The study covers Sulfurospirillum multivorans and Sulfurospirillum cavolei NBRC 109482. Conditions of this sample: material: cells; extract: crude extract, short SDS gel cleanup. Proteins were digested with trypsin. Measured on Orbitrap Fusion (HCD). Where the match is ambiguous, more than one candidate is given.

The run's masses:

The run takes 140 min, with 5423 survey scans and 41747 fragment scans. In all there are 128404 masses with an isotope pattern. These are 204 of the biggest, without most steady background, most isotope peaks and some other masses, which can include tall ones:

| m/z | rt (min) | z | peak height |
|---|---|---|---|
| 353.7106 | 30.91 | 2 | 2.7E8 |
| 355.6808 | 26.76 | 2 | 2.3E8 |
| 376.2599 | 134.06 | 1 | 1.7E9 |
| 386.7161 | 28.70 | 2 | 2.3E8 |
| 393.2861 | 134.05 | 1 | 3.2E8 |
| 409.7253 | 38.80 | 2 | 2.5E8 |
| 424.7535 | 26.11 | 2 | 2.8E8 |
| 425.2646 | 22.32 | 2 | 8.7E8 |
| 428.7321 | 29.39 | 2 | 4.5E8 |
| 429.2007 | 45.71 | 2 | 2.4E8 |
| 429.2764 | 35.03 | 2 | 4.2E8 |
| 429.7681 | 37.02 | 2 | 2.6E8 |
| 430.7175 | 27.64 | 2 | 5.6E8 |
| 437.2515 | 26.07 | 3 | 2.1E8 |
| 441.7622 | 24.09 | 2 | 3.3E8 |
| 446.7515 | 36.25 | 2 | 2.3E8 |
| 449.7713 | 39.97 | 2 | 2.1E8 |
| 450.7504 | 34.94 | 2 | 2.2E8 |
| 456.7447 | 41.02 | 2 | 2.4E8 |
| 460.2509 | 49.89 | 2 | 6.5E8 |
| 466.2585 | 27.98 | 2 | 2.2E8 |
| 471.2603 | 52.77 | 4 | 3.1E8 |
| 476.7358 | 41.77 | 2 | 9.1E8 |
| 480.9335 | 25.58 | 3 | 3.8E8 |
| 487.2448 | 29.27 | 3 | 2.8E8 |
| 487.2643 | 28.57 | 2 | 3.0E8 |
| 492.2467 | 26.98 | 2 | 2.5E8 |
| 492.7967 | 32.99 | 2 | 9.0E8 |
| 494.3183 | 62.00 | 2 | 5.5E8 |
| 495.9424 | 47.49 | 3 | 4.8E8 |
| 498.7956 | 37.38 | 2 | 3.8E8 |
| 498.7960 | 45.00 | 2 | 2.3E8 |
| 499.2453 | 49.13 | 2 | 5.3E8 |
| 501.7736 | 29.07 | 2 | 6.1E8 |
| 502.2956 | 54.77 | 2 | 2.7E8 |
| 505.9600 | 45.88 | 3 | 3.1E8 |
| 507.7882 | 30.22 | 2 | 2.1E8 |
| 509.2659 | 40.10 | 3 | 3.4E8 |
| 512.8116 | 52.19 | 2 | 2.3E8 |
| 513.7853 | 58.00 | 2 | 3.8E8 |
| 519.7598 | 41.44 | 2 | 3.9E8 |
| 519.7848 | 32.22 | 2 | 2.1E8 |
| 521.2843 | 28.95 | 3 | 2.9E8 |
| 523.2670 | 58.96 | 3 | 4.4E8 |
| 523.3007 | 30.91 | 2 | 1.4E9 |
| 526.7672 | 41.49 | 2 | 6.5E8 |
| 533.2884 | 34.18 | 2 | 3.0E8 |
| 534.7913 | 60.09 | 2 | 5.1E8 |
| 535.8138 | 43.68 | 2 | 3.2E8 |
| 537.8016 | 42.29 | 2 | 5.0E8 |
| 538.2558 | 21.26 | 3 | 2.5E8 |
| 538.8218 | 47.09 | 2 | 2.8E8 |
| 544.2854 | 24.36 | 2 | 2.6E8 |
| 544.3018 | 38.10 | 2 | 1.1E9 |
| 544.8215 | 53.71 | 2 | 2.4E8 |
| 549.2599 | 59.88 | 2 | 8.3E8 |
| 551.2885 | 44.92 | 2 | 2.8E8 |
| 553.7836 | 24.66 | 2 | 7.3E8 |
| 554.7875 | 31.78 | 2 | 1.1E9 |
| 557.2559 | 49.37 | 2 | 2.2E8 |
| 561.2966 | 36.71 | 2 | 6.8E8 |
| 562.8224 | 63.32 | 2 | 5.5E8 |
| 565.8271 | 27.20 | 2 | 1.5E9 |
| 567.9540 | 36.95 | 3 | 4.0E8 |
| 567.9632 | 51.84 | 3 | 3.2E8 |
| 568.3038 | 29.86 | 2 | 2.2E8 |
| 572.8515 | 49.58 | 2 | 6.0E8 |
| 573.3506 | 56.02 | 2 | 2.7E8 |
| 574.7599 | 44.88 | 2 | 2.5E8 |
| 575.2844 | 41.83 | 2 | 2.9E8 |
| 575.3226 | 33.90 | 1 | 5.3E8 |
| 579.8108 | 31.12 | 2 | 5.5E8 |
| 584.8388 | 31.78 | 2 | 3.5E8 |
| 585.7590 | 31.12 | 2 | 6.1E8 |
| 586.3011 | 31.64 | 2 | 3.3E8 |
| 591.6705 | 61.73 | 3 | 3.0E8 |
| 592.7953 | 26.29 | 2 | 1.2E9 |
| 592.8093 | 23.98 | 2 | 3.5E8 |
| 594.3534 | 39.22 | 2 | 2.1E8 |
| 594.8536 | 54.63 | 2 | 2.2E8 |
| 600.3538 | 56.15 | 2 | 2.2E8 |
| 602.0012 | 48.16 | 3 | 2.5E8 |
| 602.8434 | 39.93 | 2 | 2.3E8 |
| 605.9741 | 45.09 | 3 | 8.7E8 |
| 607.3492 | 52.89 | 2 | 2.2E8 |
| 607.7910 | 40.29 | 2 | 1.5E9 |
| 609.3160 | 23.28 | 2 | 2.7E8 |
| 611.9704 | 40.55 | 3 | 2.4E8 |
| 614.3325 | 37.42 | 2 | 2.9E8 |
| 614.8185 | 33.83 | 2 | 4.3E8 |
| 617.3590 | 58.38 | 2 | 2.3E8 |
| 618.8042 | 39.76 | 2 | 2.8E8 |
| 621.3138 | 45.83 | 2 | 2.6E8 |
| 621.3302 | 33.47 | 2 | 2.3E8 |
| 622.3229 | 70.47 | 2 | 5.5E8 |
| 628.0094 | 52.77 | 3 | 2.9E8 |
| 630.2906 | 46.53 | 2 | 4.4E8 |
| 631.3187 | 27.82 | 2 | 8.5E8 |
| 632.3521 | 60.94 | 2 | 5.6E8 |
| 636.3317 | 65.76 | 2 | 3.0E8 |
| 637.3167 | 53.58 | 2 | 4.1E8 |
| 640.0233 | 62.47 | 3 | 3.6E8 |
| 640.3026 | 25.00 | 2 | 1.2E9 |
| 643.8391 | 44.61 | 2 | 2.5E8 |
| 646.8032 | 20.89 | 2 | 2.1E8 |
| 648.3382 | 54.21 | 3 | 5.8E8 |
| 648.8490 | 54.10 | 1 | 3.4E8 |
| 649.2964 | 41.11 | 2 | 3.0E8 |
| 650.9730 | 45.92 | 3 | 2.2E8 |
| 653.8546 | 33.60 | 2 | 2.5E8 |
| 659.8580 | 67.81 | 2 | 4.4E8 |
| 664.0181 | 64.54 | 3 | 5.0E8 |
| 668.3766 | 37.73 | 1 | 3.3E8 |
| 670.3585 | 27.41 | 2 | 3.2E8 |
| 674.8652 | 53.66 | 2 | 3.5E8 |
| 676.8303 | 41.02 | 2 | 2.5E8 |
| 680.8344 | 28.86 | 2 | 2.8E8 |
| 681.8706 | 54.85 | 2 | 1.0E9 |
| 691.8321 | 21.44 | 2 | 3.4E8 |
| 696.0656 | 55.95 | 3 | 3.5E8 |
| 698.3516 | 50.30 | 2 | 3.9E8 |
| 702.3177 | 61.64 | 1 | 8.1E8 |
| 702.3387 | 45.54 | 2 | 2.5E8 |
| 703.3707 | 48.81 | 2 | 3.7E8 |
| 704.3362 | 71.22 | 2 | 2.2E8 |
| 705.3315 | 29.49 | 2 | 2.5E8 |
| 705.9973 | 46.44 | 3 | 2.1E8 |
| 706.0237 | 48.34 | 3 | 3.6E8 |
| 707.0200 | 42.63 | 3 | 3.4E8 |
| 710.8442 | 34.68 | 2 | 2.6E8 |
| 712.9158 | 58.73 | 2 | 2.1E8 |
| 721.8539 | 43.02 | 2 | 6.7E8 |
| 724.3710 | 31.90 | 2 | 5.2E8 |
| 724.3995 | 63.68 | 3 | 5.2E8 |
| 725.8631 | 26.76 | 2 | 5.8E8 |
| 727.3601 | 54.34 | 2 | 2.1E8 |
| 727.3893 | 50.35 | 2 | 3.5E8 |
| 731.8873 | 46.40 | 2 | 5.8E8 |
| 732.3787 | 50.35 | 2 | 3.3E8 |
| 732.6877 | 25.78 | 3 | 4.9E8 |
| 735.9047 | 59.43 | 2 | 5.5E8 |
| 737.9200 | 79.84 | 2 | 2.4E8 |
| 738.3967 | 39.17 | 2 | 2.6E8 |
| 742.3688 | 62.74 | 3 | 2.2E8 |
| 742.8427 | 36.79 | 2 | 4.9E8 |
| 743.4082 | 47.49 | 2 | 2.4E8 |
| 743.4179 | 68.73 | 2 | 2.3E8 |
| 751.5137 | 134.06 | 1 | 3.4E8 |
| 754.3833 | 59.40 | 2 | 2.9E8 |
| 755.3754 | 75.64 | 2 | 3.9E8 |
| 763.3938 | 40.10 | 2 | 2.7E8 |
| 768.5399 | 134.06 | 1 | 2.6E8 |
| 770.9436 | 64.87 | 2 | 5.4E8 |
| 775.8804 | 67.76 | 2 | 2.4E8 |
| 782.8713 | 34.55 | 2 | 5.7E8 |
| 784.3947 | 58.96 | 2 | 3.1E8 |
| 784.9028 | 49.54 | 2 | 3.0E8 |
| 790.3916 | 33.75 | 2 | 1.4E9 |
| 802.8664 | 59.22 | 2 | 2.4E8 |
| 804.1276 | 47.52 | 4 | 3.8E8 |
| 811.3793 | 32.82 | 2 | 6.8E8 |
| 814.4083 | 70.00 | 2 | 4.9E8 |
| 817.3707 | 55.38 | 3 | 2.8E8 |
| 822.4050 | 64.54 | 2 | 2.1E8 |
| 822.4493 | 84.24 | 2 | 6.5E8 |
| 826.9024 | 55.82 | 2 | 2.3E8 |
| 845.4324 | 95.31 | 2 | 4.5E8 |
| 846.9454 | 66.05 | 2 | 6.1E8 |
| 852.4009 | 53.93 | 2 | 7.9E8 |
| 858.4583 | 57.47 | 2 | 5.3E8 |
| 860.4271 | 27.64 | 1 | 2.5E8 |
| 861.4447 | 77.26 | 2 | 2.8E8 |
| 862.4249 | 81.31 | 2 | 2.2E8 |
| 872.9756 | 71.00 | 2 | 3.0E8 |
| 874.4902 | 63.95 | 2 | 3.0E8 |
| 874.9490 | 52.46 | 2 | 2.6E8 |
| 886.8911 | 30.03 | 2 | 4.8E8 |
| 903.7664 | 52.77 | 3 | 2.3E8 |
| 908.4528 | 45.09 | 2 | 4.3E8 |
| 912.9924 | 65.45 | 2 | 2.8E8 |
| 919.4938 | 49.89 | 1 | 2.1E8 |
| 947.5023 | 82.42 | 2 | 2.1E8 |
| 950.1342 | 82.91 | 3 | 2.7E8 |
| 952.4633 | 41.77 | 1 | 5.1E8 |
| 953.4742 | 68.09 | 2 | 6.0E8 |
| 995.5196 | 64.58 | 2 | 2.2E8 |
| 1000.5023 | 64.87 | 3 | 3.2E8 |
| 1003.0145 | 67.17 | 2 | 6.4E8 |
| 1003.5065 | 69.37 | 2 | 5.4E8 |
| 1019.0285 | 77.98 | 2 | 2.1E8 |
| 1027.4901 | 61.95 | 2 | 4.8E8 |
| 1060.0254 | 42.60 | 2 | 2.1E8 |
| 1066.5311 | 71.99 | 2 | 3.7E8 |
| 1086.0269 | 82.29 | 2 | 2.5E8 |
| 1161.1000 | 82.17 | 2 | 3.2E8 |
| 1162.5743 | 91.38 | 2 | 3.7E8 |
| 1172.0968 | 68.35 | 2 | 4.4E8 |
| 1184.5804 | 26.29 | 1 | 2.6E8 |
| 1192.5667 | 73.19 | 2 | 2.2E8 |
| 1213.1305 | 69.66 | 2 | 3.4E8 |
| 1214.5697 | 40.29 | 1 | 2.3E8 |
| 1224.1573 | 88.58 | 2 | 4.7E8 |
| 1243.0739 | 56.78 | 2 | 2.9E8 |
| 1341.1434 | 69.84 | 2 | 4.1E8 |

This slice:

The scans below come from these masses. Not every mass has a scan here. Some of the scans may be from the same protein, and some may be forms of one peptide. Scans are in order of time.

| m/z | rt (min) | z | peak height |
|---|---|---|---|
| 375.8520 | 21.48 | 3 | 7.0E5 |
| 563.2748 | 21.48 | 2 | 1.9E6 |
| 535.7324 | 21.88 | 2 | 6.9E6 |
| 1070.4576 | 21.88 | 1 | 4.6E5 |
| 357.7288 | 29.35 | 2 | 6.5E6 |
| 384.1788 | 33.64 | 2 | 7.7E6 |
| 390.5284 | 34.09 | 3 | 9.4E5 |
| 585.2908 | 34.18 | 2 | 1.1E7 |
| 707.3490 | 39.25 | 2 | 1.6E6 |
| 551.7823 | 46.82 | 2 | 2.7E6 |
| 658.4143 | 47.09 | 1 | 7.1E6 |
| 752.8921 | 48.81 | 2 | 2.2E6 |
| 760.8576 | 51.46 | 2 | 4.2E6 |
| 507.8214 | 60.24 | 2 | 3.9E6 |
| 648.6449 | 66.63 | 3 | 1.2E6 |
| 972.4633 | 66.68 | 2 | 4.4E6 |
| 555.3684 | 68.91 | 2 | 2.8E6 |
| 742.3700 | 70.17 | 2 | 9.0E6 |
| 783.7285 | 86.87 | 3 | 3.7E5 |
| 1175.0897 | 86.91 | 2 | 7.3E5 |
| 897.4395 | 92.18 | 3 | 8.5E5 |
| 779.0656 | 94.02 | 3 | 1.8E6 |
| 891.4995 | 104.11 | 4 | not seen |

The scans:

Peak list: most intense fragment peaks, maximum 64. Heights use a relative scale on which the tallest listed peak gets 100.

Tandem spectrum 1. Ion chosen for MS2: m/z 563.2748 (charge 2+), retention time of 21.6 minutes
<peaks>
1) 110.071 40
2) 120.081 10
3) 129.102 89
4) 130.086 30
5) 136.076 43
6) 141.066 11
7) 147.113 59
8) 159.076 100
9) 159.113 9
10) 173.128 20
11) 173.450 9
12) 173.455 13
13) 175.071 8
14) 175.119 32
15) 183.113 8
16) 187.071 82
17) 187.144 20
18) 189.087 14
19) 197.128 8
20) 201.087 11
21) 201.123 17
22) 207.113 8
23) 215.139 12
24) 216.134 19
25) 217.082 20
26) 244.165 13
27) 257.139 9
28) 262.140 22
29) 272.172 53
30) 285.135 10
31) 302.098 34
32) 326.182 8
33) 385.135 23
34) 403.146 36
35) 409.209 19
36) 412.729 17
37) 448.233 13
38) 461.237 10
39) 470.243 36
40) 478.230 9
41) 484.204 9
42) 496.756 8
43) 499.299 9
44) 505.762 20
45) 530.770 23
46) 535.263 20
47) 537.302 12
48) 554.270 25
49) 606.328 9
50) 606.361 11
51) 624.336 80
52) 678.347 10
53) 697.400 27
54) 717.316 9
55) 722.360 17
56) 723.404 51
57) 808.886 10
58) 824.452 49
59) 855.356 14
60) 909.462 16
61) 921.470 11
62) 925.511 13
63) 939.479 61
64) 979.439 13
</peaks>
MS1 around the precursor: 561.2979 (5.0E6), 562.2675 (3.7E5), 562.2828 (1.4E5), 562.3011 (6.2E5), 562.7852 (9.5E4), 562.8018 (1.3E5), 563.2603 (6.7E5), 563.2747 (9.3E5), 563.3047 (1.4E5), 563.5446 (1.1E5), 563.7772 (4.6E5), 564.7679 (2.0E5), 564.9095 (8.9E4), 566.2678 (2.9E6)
Call: DADTVSKFDK
Posterior probability: 0.99
Peak labels: a2 159.076, y1-H2O 129.102, b2 187.071, y5 624.336, y8 939.479, y1 147.113, y6 723.404, y7 824.452, y8²⁺ 470.243, b4 403.146, b3 302.098, y1-NH3 130.086, precursor-H2O²⁺ 554.270, b4-H2O 385.135, y2 262.140, int. DT 217.082, int. TV-CO 173.128, y9²⁺ 505.762, y3 409.209, int. SK 216.134, int. TV 201.123, y7²⁺ 412.729, int. DT-CO 189.087, b9 979.439, y4 537.302, y8-H2O 921.470, immonium F 120.081, y8-H2O²⁺ 461.237, b5-H2O 484.204, int. SKFD 478.230, y5-H2O 606.328, int. TV-H2O 183.113, y9-H2O²⁺ 496.756

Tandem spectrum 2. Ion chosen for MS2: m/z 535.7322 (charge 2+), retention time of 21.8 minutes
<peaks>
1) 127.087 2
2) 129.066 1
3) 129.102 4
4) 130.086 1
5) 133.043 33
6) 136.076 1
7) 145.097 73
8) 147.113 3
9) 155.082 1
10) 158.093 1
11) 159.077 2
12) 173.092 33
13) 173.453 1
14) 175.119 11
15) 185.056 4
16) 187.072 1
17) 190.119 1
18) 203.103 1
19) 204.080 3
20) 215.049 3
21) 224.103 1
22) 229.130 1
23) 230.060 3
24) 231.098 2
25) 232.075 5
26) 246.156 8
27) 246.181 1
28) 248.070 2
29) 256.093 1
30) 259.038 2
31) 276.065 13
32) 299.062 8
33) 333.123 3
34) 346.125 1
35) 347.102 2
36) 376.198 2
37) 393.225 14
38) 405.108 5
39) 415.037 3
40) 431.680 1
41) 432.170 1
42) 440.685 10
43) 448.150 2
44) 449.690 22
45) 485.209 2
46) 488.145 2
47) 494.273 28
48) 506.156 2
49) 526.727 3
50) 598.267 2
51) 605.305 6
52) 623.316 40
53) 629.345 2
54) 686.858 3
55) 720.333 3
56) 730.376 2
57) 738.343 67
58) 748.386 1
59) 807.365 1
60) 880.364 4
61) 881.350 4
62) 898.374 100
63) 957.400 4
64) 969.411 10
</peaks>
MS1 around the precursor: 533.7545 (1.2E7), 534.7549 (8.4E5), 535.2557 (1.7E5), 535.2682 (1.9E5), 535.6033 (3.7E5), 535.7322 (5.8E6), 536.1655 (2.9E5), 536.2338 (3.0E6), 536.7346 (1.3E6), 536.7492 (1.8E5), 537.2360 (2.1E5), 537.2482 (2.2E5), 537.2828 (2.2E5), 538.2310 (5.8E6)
Call: TAC[Carbamidomethyl]DETFAR
Posterior probability: 0.99
Peak labels: y7 898.374, a2 145.097, y6 738.343, y5 623.316, immonium C(cam) 133.043, b2 173.092, y4 494.273, y7²⁺ 449.690, y3 393.225, int. C[Carbamidomethyl]D 276.065, y1 175.119, y8 969.411, y7-H2O²⁺ 440.685, y2 246.156, y5-H2O 605.305, int. C[Carbamidomethyl]DE 405.108, int. AC[Carbamidomethyl] 232.075, y7-NH3 881.350, y7-H2O 880.364, b3 333.123, y6-H2O 720.333, precursor-H2O²⁺ 526.727, int. AC[Carbamidomethyl]-CO 204.080, int. C[Carbamidomethyl]DET 506.156, int. AC[Carbamidomethyl]D 347.102, y8²⁺ 485.209, int. C[Carbamidomethyl]D-CO 248.070, int. ET 231.098, b4 448.150, y3-NH3 376.198, y2-NH3 229.130, b2-H2O 155.082, y1-NH3 158.093, int. ET-CO 203.103, int. DET 346.125

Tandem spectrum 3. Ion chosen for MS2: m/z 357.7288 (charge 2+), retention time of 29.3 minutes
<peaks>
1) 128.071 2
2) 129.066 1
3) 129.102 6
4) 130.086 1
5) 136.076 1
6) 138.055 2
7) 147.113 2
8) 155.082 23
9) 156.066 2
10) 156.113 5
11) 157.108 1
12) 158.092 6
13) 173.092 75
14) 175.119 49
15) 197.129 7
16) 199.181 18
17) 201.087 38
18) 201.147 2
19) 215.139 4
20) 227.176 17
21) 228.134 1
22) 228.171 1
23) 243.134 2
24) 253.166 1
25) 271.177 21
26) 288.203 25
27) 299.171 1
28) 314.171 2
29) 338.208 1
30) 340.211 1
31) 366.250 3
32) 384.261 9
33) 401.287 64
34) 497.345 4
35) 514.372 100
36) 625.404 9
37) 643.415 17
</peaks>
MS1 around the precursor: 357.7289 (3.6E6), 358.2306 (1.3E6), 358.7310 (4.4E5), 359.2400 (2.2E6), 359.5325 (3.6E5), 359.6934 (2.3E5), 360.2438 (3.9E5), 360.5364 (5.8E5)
Call: unknown

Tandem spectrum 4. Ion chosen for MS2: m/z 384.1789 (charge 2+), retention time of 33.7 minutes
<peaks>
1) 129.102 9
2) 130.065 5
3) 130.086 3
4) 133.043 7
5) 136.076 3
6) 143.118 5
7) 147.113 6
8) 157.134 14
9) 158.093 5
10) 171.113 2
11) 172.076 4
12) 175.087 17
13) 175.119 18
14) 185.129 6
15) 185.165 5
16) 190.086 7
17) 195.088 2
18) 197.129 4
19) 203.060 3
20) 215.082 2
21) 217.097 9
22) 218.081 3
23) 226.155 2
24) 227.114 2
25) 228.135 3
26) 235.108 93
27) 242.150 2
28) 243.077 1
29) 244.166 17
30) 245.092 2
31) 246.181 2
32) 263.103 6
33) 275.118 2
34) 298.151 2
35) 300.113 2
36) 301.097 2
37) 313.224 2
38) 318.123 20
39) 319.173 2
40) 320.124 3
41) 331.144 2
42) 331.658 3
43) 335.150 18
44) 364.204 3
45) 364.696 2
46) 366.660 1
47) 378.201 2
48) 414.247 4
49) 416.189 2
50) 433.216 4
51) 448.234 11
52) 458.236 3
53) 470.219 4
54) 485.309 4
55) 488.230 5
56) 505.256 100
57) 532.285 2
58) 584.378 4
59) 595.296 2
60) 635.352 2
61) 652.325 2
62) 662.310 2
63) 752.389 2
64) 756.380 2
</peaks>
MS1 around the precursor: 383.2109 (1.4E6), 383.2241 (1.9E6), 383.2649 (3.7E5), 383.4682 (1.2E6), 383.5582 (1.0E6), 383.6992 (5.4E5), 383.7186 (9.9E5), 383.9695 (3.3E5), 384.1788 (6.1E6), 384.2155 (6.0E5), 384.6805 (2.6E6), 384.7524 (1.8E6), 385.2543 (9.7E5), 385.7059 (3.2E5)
Call: unidentified

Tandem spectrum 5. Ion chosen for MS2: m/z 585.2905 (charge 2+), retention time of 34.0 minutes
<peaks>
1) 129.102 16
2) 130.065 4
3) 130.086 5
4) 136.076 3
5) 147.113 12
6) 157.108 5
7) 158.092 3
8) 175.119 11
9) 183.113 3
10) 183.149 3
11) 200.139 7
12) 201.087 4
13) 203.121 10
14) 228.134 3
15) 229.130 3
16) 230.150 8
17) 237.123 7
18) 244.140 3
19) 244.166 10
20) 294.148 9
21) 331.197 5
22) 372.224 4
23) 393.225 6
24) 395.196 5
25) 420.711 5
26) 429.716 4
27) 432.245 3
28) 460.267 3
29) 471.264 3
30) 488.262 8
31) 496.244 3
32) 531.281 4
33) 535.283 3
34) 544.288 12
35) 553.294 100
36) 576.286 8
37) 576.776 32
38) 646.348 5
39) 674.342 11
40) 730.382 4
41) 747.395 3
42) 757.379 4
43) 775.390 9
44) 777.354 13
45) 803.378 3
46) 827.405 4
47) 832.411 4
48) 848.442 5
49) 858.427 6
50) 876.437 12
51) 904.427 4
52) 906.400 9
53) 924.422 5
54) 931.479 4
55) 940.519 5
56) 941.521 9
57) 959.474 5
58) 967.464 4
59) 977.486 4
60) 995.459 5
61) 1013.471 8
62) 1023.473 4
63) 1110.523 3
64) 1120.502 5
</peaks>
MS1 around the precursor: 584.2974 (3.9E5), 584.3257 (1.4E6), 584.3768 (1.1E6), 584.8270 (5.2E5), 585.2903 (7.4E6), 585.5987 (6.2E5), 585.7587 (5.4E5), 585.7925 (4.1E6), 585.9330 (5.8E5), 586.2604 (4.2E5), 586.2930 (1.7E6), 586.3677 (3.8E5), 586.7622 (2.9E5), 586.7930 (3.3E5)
Call: RSPFWTTM[Oxidation]K
Posterior probability: 0.90
Peak labels: precursor-CH4SO²⁺ 553.294, precursor-NH3²⁺ 576.776, y1-H2O 129.102, b7 876.437, y1 147.113, b5 674.342, b6 775.390, y2 294.148, y2-CH4SO 230.150, y8 1013.471, precursor-H2O²⁺ 576.286, b4 488.262, b7-H2O 858.427, a5 646.348, a7 848.442, y3-CH4SO 331.197, y1-NH3 130.086, b8-CH4SO 959.474, y3 395.196, y8-H2O 995.459, b6-H2O 757.379, b8 1023.473, b7-H2O²⁺ 429.716, y4-CH4SO 432.245, a6 747.395, y4 496.244, a4 460.267, b2 244.140
Looks chimeric with: RGEAFSEFAR (2+, m/z 585.29): y1 175.119, y3 393.225, b7 777.354, y7 827.405, b8 924.422

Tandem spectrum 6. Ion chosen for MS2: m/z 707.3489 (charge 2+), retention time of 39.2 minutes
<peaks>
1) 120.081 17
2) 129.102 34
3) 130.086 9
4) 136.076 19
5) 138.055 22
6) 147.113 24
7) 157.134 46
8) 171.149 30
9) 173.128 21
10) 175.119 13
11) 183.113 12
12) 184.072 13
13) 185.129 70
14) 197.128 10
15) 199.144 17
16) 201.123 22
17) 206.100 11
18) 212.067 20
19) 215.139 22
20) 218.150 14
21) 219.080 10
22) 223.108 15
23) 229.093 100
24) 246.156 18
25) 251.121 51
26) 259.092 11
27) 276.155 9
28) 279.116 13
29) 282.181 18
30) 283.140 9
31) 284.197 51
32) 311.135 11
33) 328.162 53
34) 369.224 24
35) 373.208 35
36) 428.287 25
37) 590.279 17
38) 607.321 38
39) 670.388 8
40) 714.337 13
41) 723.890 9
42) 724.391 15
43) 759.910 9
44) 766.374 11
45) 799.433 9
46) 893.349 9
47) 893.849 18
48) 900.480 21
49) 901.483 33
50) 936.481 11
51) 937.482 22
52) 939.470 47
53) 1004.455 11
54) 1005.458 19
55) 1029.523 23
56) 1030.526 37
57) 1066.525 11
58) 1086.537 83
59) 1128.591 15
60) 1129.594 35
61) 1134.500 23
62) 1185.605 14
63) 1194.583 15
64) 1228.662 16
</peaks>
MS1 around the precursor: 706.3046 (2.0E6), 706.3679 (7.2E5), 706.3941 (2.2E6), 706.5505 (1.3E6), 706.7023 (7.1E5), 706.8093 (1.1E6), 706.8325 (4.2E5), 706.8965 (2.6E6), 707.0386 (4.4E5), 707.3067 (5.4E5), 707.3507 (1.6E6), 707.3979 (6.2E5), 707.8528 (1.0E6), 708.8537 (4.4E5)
Call: NNVFGFQPHPEK
Posterior probability: 0.99
Peak labels: b2 229.093, y9 1086.537, b3 328.162, y8 939.470, y5 607.321, y3 373.208, y1-H2O 129.102, y1 147.113, b2-NH3 212.067, immonium F 120.081, y10 1185.605, b3-NH3 311.135, y2 276.155, y1-NH3 130.086
Looks chimeric with: AIVVETEQNPIAK (2+, m/z 706.39): b2 185.129, y2 218.150, b3 284.197, y4 428.287, y6 670.388, y7 799.433, y8 900.480, y9 1029.523, y10 1128.591

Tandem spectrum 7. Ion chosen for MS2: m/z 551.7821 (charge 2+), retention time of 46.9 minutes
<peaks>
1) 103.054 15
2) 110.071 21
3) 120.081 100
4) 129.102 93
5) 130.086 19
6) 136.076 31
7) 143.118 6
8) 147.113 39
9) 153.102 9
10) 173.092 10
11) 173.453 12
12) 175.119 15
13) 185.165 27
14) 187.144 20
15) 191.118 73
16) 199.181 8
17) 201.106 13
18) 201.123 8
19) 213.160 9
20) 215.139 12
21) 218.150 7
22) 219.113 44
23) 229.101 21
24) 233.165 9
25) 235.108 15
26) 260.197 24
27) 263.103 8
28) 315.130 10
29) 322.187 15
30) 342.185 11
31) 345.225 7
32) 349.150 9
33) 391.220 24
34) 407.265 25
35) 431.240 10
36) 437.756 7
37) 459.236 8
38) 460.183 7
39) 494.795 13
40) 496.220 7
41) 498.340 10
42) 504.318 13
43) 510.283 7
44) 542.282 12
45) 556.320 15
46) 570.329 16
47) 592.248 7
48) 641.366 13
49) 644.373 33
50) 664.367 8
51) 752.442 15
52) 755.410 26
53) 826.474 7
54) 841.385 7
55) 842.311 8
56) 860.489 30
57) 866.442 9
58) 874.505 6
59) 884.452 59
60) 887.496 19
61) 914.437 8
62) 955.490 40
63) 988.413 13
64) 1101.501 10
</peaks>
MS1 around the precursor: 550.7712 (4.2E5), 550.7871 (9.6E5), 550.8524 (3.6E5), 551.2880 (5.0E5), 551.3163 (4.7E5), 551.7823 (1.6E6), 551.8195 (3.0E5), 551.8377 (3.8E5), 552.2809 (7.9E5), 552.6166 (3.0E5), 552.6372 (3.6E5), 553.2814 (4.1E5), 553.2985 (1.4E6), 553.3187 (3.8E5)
Call: FAYFQDAIK
Posterior probability: 0.65
Peak labels: immonium F 120.081, y1-H2O 129.102, a2 191.118, y7 884.452, b2 219.113, y8 955.490, y1 147.113, immonium Y 136.076, y2 260.197, y1-NH3 130.086, int. QDA 315.130, y7-H2O 866.442

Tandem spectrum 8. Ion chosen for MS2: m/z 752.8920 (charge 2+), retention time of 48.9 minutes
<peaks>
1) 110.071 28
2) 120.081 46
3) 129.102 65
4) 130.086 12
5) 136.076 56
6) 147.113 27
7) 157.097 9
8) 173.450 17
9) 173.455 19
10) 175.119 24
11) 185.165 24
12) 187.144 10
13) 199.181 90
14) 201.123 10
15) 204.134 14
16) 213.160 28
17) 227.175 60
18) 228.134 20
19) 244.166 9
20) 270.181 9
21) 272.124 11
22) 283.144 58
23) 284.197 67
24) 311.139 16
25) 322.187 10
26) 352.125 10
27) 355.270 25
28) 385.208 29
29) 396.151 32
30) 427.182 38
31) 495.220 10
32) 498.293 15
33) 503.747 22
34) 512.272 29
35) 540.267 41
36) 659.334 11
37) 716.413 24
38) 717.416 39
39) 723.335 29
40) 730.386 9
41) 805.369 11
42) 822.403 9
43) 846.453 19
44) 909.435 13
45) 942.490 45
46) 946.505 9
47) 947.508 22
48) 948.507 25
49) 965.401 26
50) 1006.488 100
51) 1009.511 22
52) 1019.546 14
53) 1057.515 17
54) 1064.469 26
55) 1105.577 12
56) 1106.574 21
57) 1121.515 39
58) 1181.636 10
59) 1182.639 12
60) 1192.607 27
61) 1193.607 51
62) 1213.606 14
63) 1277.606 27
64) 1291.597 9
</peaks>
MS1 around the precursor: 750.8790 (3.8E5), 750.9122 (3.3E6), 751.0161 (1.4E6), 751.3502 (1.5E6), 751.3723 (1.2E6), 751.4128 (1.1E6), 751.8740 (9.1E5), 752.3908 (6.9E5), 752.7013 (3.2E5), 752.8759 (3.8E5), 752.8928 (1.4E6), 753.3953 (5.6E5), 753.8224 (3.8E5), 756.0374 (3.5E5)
Call: ILGVDPSVGM[Oxidation]TDVGK selected as M+1
Posterior probability: 0.99
Peak labels: y10 1006.488, a2 199.181, b3 284.197, y1-H2O 129.102, b2 227.175, y10-CH4SO 942.490, y11 1121.515, y7 723.335, int. LGVD 385.208, y13 1277.606, y1 147.113, y10²⁺ 503.747, y11-CH4SO 1057.515, b5 498.293, y2 204.134, y13-CH4SO 1213.606, y9 909.435, y1-NH3 130.086, y7-CH4SO 659.334, y8-NH3 805.369, int. GVD 272.124, int. LGV 270.181, y8 822.403

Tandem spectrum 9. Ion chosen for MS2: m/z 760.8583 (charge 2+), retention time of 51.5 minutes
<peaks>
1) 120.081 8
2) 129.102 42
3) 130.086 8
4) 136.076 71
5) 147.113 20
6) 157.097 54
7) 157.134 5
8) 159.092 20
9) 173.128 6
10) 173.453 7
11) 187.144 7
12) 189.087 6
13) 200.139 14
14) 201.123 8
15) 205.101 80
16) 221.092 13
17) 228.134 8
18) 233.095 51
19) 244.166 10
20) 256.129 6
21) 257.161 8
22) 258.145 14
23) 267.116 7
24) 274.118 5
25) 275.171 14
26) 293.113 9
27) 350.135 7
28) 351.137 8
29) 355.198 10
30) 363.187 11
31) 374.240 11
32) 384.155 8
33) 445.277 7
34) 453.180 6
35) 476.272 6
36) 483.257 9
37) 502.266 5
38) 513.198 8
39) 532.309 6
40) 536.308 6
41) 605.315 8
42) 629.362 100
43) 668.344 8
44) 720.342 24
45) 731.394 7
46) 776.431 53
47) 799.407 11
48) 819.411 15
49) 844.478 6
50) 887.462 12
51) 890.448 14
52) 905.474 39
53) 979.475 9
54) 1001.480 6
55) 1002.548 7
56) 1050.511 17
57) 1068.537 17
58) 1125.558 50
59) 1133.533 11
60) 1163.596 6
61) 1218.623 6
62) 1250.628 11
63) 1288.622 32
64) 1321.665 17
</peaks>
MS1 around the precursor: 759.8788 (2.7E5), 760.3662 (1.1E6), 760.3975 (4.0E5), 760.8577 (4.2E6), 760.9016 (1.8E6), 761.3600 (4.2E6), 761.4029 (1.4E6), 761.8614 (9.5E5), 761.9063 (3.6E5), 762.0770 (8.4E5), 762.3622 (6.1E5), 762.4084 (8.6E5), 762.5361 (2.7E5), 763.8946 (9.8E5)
Call: TMYGYEFPSAVQK
Posterior probability: 0.99
Peak labels: y6 629.362, a2 205.101, immonium Y 136.076, y7 776.431, b2 233.095, y10 1125.558, y1-H2O 129.102, y8 905.474, y11 1288.622, y1 147.113, y9 1068.537, y2 275.171, y2-NH3 258.145, int. VQ-CO 200.139, int. YG 221.092, y8-H2O 887.462, y3 374.240, int. PSAV 355.198, int. YE 293.113, int. PSAVQ 483.257, int. YGY 384.155, int. YGYE 513.198, immonium F 120.081, int. VQ 228.134, y1-NH3 130.086, y2-H2O 257.161, y4 445.277, int. GYE 350.135, y5 532.309, int. PSA 256.129, b4 453.180

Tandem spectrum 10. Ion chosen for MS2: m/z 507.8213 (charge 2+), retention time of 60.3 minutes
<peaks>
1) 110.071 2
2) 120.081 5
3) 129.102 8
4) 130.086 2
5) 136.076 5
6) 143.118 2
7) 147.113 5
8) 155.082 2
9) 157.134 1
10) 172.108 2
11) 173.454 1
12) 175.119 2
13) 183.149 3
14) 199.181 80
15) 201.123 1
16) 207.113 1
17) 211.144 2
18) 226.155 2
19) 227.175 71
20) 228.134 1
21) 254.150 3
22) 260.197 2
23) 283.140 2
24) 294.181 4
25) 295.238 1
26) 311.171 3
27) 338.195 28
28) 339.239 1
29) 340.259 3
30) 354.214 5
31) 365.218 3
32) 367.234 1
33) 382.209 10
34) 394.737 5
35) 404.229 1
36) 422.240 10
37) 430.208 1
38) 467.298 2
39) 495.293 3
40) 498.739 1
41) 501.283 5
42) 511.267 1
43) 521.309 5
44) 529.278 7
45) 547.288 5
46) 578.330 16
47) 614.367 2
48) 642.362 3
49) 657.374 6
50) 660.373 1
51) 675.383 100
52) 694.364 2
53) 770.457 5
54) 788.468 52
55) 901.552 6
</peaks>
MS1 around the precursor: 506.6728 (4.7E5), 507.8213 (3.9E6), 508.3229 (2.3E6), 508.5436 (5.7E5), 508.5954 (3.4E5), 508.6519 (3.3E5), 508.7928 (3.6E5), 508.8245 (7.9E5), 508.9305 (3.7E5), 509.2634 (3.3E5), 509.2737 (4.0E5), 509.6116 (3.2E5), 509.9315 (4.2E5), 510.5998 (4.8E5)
Call: IILPGVGAFK
Posterior probability: 0.99
Peak labels: y7 675.383, a2 199.181, b2 227.175, y8 788.468, y7²⁺ 338.195, y6 578.330, y4 422.240, int. PGVGA 382.209, y1-H2O 129.102, int. PGVGAF 529.278, y9 901.552, y8²⁺ 394.737, immonium F 120.081, y1 147.113, y5 521.309, y2 294.181, int. PGV 254.150, b3 340.259, int. PGVG 311.171, int. LP-CO 183.149, y3 365.218, int. PG 155.082, y1-NH3 130.086, int. LP 211.144, int. LPGV 367.234, y4-H2O 404.229, int. VGA 228.134

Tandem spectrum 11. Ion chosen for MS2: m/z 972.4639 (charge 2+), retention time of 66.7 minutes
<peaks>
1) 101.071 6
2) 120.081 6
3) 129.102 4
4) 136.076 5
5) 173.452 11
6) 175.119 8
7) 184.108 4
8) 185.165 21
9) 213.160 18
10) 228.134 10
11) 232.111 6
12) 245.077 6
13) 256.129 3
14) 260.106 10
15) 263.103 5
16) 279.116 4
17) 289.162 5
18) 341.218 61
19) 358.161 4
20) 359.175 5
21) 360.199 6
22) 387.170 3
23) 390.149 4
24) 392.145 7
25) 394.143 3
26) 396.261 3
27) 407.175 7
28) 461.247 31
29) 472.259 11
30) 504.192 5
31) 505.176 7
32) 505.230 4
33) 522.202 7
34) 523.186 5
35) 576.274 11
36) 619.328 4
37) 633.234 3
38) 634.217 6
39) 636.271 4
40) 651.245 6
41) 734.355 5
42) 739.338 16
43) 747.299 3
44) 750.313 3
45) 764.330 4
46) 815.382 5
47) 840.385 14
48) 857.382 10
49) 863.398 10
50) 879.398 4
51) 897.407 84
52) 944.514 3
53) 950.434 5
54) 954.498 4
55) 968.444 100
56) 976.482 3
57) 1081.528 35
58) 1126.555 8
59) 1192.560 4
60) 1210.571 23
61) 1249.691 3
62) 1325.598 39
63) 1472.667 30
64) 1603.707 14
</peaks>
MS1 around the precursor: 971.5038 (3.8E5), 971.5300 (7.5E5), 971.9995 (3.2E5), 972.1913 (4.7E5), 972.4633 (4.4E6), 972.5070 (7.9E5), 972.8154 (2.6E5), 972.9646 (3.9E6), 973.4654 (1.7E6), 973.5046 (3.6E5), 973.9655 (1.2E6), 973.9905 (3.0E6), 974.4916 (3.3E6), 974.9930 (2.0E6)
Call: IVQMFDEIAGTYDTANR
Posterior probability: 0.99
Peak labels: y9 968.444, y8 897.407, b3 341.218, y12 1325.598, y10 1081.528, y4 461.247, y13 1472.667, y11 1210.571, a2 185.165, b2 213.160, y6 739.338, y14 1603.707, y7 840.385, y5 576.274, b4 472.259, y15-H2O²⁺ 857.382, int. QM 260.106, int. VQ 228.134, b7 863.398, y1 175.119, int. QMFD 522.202, int. QMF 407.175, int. FDE 392.145, immonium F 120.081, y3 360.199, int. QM-CO 232.111, immonium Q 101.071, int. DE 245.077, y2 289.162, int. MFDE 523.186, y9-H2O 950.434, int. VQM 359.175, immonium Y 136.076, int. FD 263.103, b6 734.355, int. DEI 358.161, b5 619.328, y8-H2O 879.398, int. FDEI 505.230, int. MF 279.116, y11-H2O 1192.560, b8 976.482, int. MFD 394.143

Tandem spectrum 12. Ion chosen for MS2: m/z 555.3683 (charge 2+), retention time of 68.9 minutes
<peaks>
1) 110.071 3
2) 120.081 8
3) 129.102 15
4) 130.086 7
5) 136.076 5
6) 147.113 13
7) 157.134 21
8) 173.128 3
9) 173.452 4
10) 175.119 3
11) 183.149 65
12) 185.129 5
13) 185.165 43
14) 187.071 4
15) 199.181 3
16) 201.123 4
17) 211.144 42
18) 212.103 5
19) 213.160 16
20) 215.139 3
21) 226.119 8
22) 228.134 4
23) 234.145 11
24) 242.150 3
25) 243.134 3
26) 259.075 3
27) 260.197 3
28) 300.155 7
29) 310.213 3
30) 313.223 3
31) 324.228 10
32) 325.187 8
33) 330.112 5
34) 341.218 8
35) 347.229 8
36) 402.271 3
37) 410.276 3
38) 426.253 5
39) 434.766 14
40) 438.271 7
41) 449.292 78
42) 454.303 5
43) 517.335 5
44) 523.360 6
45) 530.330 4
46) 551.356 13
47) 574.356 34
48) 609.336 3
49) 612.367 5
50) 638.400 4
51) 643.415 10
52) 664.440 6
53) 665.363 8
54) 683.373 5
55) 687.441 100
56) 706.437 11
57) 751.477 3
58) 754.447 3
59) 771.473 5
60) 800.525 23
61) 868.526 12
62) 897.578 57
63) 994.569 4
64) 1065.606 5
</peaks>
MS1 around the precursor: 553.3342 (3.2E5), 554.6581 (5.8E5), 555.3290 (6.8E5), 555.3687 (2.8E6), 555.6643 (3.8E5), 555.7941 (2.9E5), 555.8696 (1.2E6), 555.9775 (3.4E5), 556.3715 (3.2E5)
Call: VLPILGGIISK
Posterior probability: 0.99
Peak labels: y7 687.441, y9²⁺ 449.292, int. LP-CO 183.149, y9 897.578, a2 185.165, int. LP 211.144, y6 574.356, y8 800.525, b2 213.160, y1-H2O 129.102, y1 147.113, int. PILGGI 551.356, y2 234.145, int. LPI 324.228, int. ILGG 341.218, y3 347.229, int. PILGG 438.271, y1-NH3 130.086, y5 517.335, int. IS 201.123, int. LGG 228.134, int. IS-CO 173.128, b3 310.213

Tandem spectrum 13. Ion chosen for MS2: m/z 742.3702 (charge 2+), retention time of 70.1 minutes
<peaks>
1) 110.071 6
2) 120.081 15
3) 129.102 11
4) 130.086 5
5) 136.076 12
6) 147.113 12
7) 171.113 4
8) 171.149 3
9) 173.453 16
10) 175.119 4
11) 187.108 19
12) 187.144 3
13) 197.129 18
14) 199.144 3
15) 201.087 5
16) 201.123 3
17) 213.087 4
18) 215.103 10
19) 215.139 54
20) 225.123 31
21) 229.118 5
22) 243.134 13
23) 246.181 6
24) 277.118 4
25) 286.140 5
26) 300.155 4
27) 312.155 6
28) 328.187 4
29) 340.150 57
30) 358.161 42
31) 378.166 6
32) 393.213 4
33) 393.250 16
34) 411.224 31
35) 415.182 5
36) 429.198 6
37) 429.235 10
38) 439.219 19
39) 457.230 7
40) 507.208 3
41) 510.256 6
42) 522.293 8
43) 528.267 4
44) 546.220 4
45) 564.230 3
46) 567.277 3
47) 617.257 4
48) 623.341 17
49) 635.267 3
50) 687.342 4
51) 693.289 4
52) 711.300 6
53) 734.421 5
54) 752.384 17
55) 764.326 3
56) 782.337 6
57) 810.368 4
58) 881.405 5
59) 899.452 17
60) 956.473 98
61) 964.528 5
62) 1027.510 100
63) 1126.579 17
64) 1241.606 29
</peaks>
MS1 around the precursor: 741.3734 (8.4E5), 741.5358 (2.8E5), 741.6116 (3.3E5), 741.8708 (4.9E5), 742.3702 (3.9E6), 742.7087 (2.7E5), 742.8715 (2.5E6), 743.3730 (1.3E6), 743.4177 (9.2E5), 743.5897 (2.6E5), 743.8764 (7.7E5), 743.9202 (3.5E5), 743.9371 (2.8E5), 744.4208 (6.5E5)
Call: ELDVAGFETEFVK
Posterior probability: 0.99
Peak labels: y9 1027.510, y8 956.473, b3-H2O 340.150, a2 215.139, b3 358.161, b2-H2O 225.123, y11 1241.606, b4-H2O 439.219, int. DV-CO 187.108, y5 623.341, y6 752.384, y7 899.452, y10 1126.579, y3 393.250, immonium F 120.081, b2 243.134, y1 147.113, y1-H2O 129.102, a4 429.235, int. DV 215.103, y4 522.293, b4 457.230, b5-H2O 510.256, y2 246.181, int. FET 378.166, y1-NH3 130.086, int. LD 229.118, int. DVA 286.140, int. VA 171.113, b5 528.267, int. LDV 328.187, int. FE 277.118, int. FETE 507.208, b6-H2O 567.277, int. LD-CO 201.123

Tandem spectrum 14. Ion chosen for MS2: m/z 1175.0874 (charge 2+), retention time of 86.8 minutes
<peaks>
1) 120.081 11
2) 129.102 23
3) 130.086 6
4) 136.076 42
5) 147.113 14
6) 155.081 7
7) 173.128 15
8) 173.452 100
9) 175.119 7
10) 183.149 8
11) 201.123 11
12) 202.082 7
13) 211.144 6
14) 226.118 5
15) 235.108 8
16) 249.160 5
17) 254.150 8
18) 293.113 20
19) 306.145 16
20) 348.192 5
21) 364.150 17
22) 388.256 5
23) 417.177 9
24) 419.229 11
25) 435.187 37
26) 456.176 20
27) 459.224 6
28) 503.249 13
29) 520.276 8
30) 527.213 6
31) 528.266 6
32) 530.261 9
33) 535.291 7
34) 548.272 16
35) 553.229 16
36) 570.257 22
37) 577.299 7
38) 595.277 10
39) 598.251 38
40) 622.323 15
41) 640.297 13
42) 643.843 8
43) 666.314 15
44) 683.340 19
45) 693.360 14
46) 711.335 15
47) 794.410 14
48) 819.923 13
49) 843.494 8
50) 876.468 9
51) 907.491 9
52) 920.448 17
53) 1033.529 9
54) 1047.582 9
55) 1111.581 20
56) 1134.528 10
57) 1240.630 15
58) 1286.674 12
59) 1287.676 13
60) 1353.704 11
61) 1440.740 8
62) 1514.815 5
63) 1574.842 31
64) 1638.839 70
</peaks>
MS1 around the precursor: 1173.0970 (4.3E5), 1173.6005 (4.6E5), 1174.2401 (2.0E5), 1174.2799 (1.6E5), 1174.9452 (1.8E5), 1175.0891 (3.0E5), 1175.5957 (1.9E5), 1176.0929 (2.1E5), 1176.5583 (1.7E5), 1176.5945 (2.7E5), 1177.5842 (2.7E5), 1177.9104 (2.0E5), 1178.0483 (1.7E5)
Call: AAYEYLPTSIEGFLTASM[Oxidation]LQK
Posterior probability: 0.99
Peak labels: y15 1638.839, immonium Y 136.076, b5 598.251, b4 435.187, y15-CH4SO 1574.842, y1-H2O 129.102, a5 570.257, int. YEY 456.176, y10 1111.581, int. YE 293.113, a6 683.340, int. AYE 364.150, b3 306.145, b6 711.335, y5 622.323, y11 1240.630, int. SI-CO 173.128, y1 147.113, y6 693.360, y7 794.410, int. EYLP 503.249, y15²⁺ 819.923, int. SI 201.123, immonium F 120.081, int. GFLT 419.229, y12 1353.704, y16²⁺ 876.468, y8 907.491, b4-H2O 417.177, y10-CH4SO 1047.582, int. AY 235.108, y13 1440.740, y8-CH4SO 843.494, int. LP-CO 183.149, y4 535.291, int. AYEY 527.213, int. LP 211.144, int. PTSIE 528.266, y1-NH3 130.086, y3 388.256

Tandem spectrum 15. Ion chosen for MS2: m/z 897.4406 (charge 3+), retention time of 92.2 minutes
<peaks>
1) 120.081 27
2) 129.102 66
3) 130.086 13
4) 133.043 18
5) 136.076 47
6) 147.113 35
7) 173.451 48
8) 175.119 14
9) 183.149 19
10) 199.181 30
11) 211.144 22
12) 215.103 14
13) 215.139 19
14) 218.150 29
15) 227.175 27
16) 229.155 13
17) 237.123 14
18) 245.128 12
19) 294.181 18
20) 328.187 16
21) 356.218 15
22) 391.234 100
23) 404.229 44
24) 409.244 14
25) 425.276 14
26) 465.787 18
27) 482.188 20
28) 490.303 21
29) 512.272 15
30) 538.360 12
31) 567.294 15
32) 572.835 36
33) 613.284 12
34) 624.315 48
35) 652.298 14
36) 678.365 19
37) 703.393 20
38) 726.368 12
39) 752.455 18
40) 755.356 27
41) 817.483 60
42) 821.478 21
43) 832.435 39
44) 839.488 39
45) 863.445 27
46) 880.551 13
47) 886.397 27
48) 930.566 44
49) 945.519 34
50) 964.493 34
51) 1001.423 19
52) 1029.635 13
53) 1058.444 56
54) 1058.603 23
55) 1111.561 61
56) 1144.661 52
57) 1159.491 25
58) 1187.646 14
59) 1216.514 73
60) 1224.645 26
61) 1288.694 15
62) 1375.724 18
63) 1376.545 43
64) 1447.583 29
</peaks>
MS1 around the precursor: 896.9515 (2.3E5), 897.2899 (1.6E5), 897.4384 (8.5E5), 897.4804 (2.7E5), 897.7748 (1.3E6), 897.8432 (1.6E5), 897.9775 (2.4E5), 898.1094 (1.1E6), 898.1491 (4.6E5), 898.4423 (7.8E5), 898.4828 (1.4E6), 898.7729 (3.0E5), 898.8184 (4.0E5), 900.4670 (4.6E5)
Call: YTKPITLIVDVAC[Carbamidomethyl]GTGDMMGYWAK
Posterior probability: 0.99
Peak labels: y11 1216.514, y1-H2O 129.102, b7 817.483, y9 1058.444, b10 1144.661, y5 624.315, immonium Y 136.076, y3 404.229, b8 930.566, y12 1376.545, b10²⁺ 572.835, y1 147.113, int. LI-CO 199.181, y2 218.150, y13 1447.583, y7 886.397, int. LI 227.175, y6 755.356, y10 1159.491, int. PI 211.144, int. IT 215.139, int. PI-CO 183.149, y8 1001.423, b8²⁺ 465.787, immonium C(cam) 133.043, int. IVD 328.187, y4 567.294, int. PITL 425.276, int. VD 215.103, a2 237.123, b7²⁺ 409.244, b9 1029.635, y1-NH3 130.086, int. PITLI 538.360
Looks chimeric with: FGLTSTELLEAVNMLR (2+, m/z 897.48): y1 175.119, y6 703.393, y7 832.435, y8 945.519, y9 1058.603, y10 1187.646, y11 1288.694, y12 1375.724

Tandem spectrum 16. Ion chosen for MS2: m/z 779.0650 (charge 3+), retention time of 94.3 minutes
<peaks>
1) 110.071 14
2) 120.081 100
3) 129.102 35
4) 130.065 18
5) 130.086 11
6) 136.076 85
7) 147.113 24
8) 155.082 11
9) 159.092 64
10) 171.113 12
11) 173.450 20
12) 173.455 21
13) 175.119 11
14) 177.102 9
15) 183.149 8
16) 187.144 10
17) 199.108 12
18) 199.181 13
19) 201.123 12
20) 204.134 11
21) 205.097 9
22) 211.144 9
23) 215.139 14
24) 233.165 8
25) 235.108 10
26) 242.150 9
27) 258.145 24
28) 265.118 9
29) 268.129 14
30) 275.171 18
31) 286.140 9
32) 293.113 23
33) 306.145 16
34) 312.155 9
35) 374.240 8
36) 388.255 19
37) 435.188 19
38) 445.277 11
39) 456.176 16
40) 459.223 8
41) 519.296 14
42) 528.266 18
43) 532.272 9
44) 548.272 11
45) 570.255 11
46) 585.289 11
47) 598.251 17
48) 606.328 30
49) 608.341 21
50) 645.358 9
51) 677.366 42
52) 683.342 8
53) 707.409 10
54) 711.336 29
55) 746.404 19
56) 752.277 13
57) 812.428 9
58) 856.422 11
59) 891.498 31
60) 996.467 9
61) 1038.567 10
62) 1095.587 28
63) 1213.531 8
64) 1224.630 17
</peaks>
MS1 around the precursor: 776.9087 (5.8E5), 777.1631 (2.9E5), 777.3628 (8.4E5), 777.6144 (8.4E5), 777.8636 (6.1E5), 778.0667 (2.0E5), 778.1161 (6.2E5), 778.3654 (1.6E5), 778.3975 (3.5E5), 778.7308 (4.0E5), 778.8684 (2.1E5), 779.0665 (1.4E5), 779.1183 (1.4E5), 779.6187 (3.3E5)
Call: AAYEYLPTSIEGFLTASMLQK selected as M+2
Posterior probability: 0.99
Peak labels: immonium F 120.081, immonium Y 136.076, y6 677.366, y1-H2O 129.102, y8 891.498, y5 606.328, b6 711.336, y10 1095.587, y1 147.113, y2-NH3 258.145, int. YE 293.113, b4 435.188, y3 388.255, y2 275.171, int. PTSIE 528.266, b5 598.251, y11 1224.630, int. YEY 456.176, b3 306.145, int. PTS-H2O 268.129, int. LT 215.139, y4 519.296, int. PT-CO 171.113, int. PT 199.108, int. SI 201.123, y1-NH3 130.086, a5 570.255, int. PTSIEG 585.289, int. AY 235.108, y9 1038.567, int. LT-CO 187.144, int. PTS 286.140, int. YE-CO 265.118, int. LP 211.144, b9 996.467, int. GF-CO 177.102, int. GF 205.097, int. LQ 242.150, int. LP-CO 183.149, a6 683.342

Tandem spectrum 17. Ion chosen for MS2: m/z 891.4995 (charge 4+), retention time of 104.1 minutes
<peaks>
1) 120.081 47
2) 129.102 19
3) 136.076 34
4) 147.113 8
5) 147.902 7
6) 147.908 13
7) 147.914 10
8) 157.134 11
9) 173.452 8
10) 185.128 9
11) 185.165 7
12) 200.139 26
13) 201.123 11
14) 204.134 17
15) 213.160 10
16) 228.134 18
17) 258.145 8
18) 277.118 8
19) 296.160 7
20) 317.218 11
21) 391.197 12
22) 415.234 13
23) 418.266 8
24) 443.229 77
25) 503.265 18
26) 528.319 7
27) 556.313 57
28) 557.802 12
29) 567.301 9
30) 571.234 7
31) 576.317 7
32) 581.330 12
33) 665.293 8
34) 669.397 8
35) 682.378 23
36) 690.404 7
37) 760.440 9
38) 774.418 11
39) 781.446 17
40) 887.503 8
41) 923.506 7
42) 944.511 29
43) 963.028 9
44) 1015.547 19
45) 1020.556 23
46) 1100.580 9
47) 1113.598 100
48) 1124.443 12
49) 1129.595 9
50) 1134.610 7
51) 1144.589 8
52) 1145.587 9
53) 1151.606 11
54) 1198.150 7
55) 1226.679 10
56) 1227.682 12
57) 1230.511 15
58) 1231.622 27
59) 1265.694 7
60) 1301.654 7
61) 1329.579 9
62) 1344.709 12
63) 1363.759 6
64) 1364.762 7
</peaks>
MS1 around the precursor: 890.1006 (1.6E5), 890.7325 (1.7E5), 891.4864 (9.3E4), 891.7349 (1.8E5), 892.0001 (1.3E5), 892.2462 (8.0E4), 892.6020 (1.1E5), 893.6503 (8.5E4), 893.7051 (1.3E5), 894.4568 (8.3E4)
Call: unknown
Part of the spectrum fits: NLYGTDMYGSGAVLSEAYVTYTLGK (3+, m/z 891.76): y1 147.113, y2 204.134, b2 228.134, y3 317.218, b3 391.197, y4 418.266, y5 581.330, y6 682.378, y7 781.446, y8 944.511, y9 1015.547, y10 1144.589, b12 1230.511, y11 1231.622, b13 1329.579, y12 1344.709

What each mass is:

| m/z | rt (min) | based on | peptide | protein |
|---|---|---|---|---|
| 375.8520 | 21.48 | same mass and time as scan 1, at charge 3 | DADTVSKFDK | hisH |
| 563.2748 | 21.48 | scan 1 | DADTVSKFDK | hisH |
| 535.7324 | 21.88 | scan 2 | TAC[Carbamidomethyl]DETFAR | ubiE |
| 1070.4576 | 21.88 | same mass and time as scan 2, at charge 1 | TAC[Carbamidomethyl]DETFAR | ubiE |
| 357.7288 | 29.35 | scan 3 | unlabelled | - |
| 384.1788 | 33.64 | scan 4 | unlabelled | - |
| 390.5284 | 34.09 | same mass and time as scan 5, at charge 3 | RSPFWTTM[Oxidation]K | Aldehyde oxidoreductase (A0AA86AMD8) |
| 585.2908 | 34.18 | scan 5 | RSPFWTTM[Oxidation]K | Aldehyde oxidoreductase (A0AA86AMD8) |
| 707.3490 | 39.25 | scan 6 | NNVFGFQPHPEK | hisH |
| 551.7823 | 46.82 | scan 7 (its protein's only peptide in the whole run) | FAYFQDAIK (uncertain) | Uncharacterized protein (A0AA86AP53), if the peptide is right (rests on one peptide) |
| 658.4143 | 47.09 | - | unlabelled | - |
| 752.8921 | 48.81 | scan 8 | ILGVDPSVGM[Oxidation]TDVGK selected as M+1 | ubiE |
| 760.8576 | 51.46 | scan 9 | TMYGYEFPSAVQK | hisH |
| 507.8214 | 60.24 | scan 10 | IILPGVGAFK | hisH |
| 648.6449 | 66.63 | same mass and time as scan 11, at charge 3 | IVQMFDEIAGTYDTANR | ubiE |
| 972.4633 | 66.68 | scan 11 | IVQMFDEIAGTYDTANR | ubiE |
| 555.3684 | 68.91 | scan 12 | VLPILGGIISK | ubiE |
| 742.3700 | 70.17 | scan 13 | ELDVAGFETEFVK | ubiE |
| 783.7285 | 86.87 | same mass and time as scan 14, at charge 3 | AAYEYLPTSIEGFLTASM[Oxidation]LQK | ubiE |
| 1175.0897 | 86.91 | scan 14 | AAYEYLPTSIEGFLTASM[Oxidation]LQK | ubiE |
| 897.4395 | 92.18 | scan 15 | YTKPITLIVDVAC[Carbamidomethyl]GTGDMMGYWAK | ubiE |
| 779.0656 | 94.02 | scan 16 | AAYEYLPTSIEGFLTASMLQK selected as M+2 | ubiE |
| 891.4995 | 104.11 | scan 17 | unlabelled | - |

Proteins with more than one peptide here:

- Scans 1, 6, 9 and 10: 4 peptides of Imidazole glycerol phosphate synthase subunit HisH (hisH, A0AA86E3D7). These scans cover residues 31-50 and 164-188 of its 203 residues.
- Scans 2, 8, 11, 12, 13, 14, 15 and 16: 7 peptides of Demethylmenaquinone methyltransferase (ubiE, A0AA86AJL5). These scans cover residues 21-37, 50-82, 94-108, 188-198 and 201-234 of its 249 residues.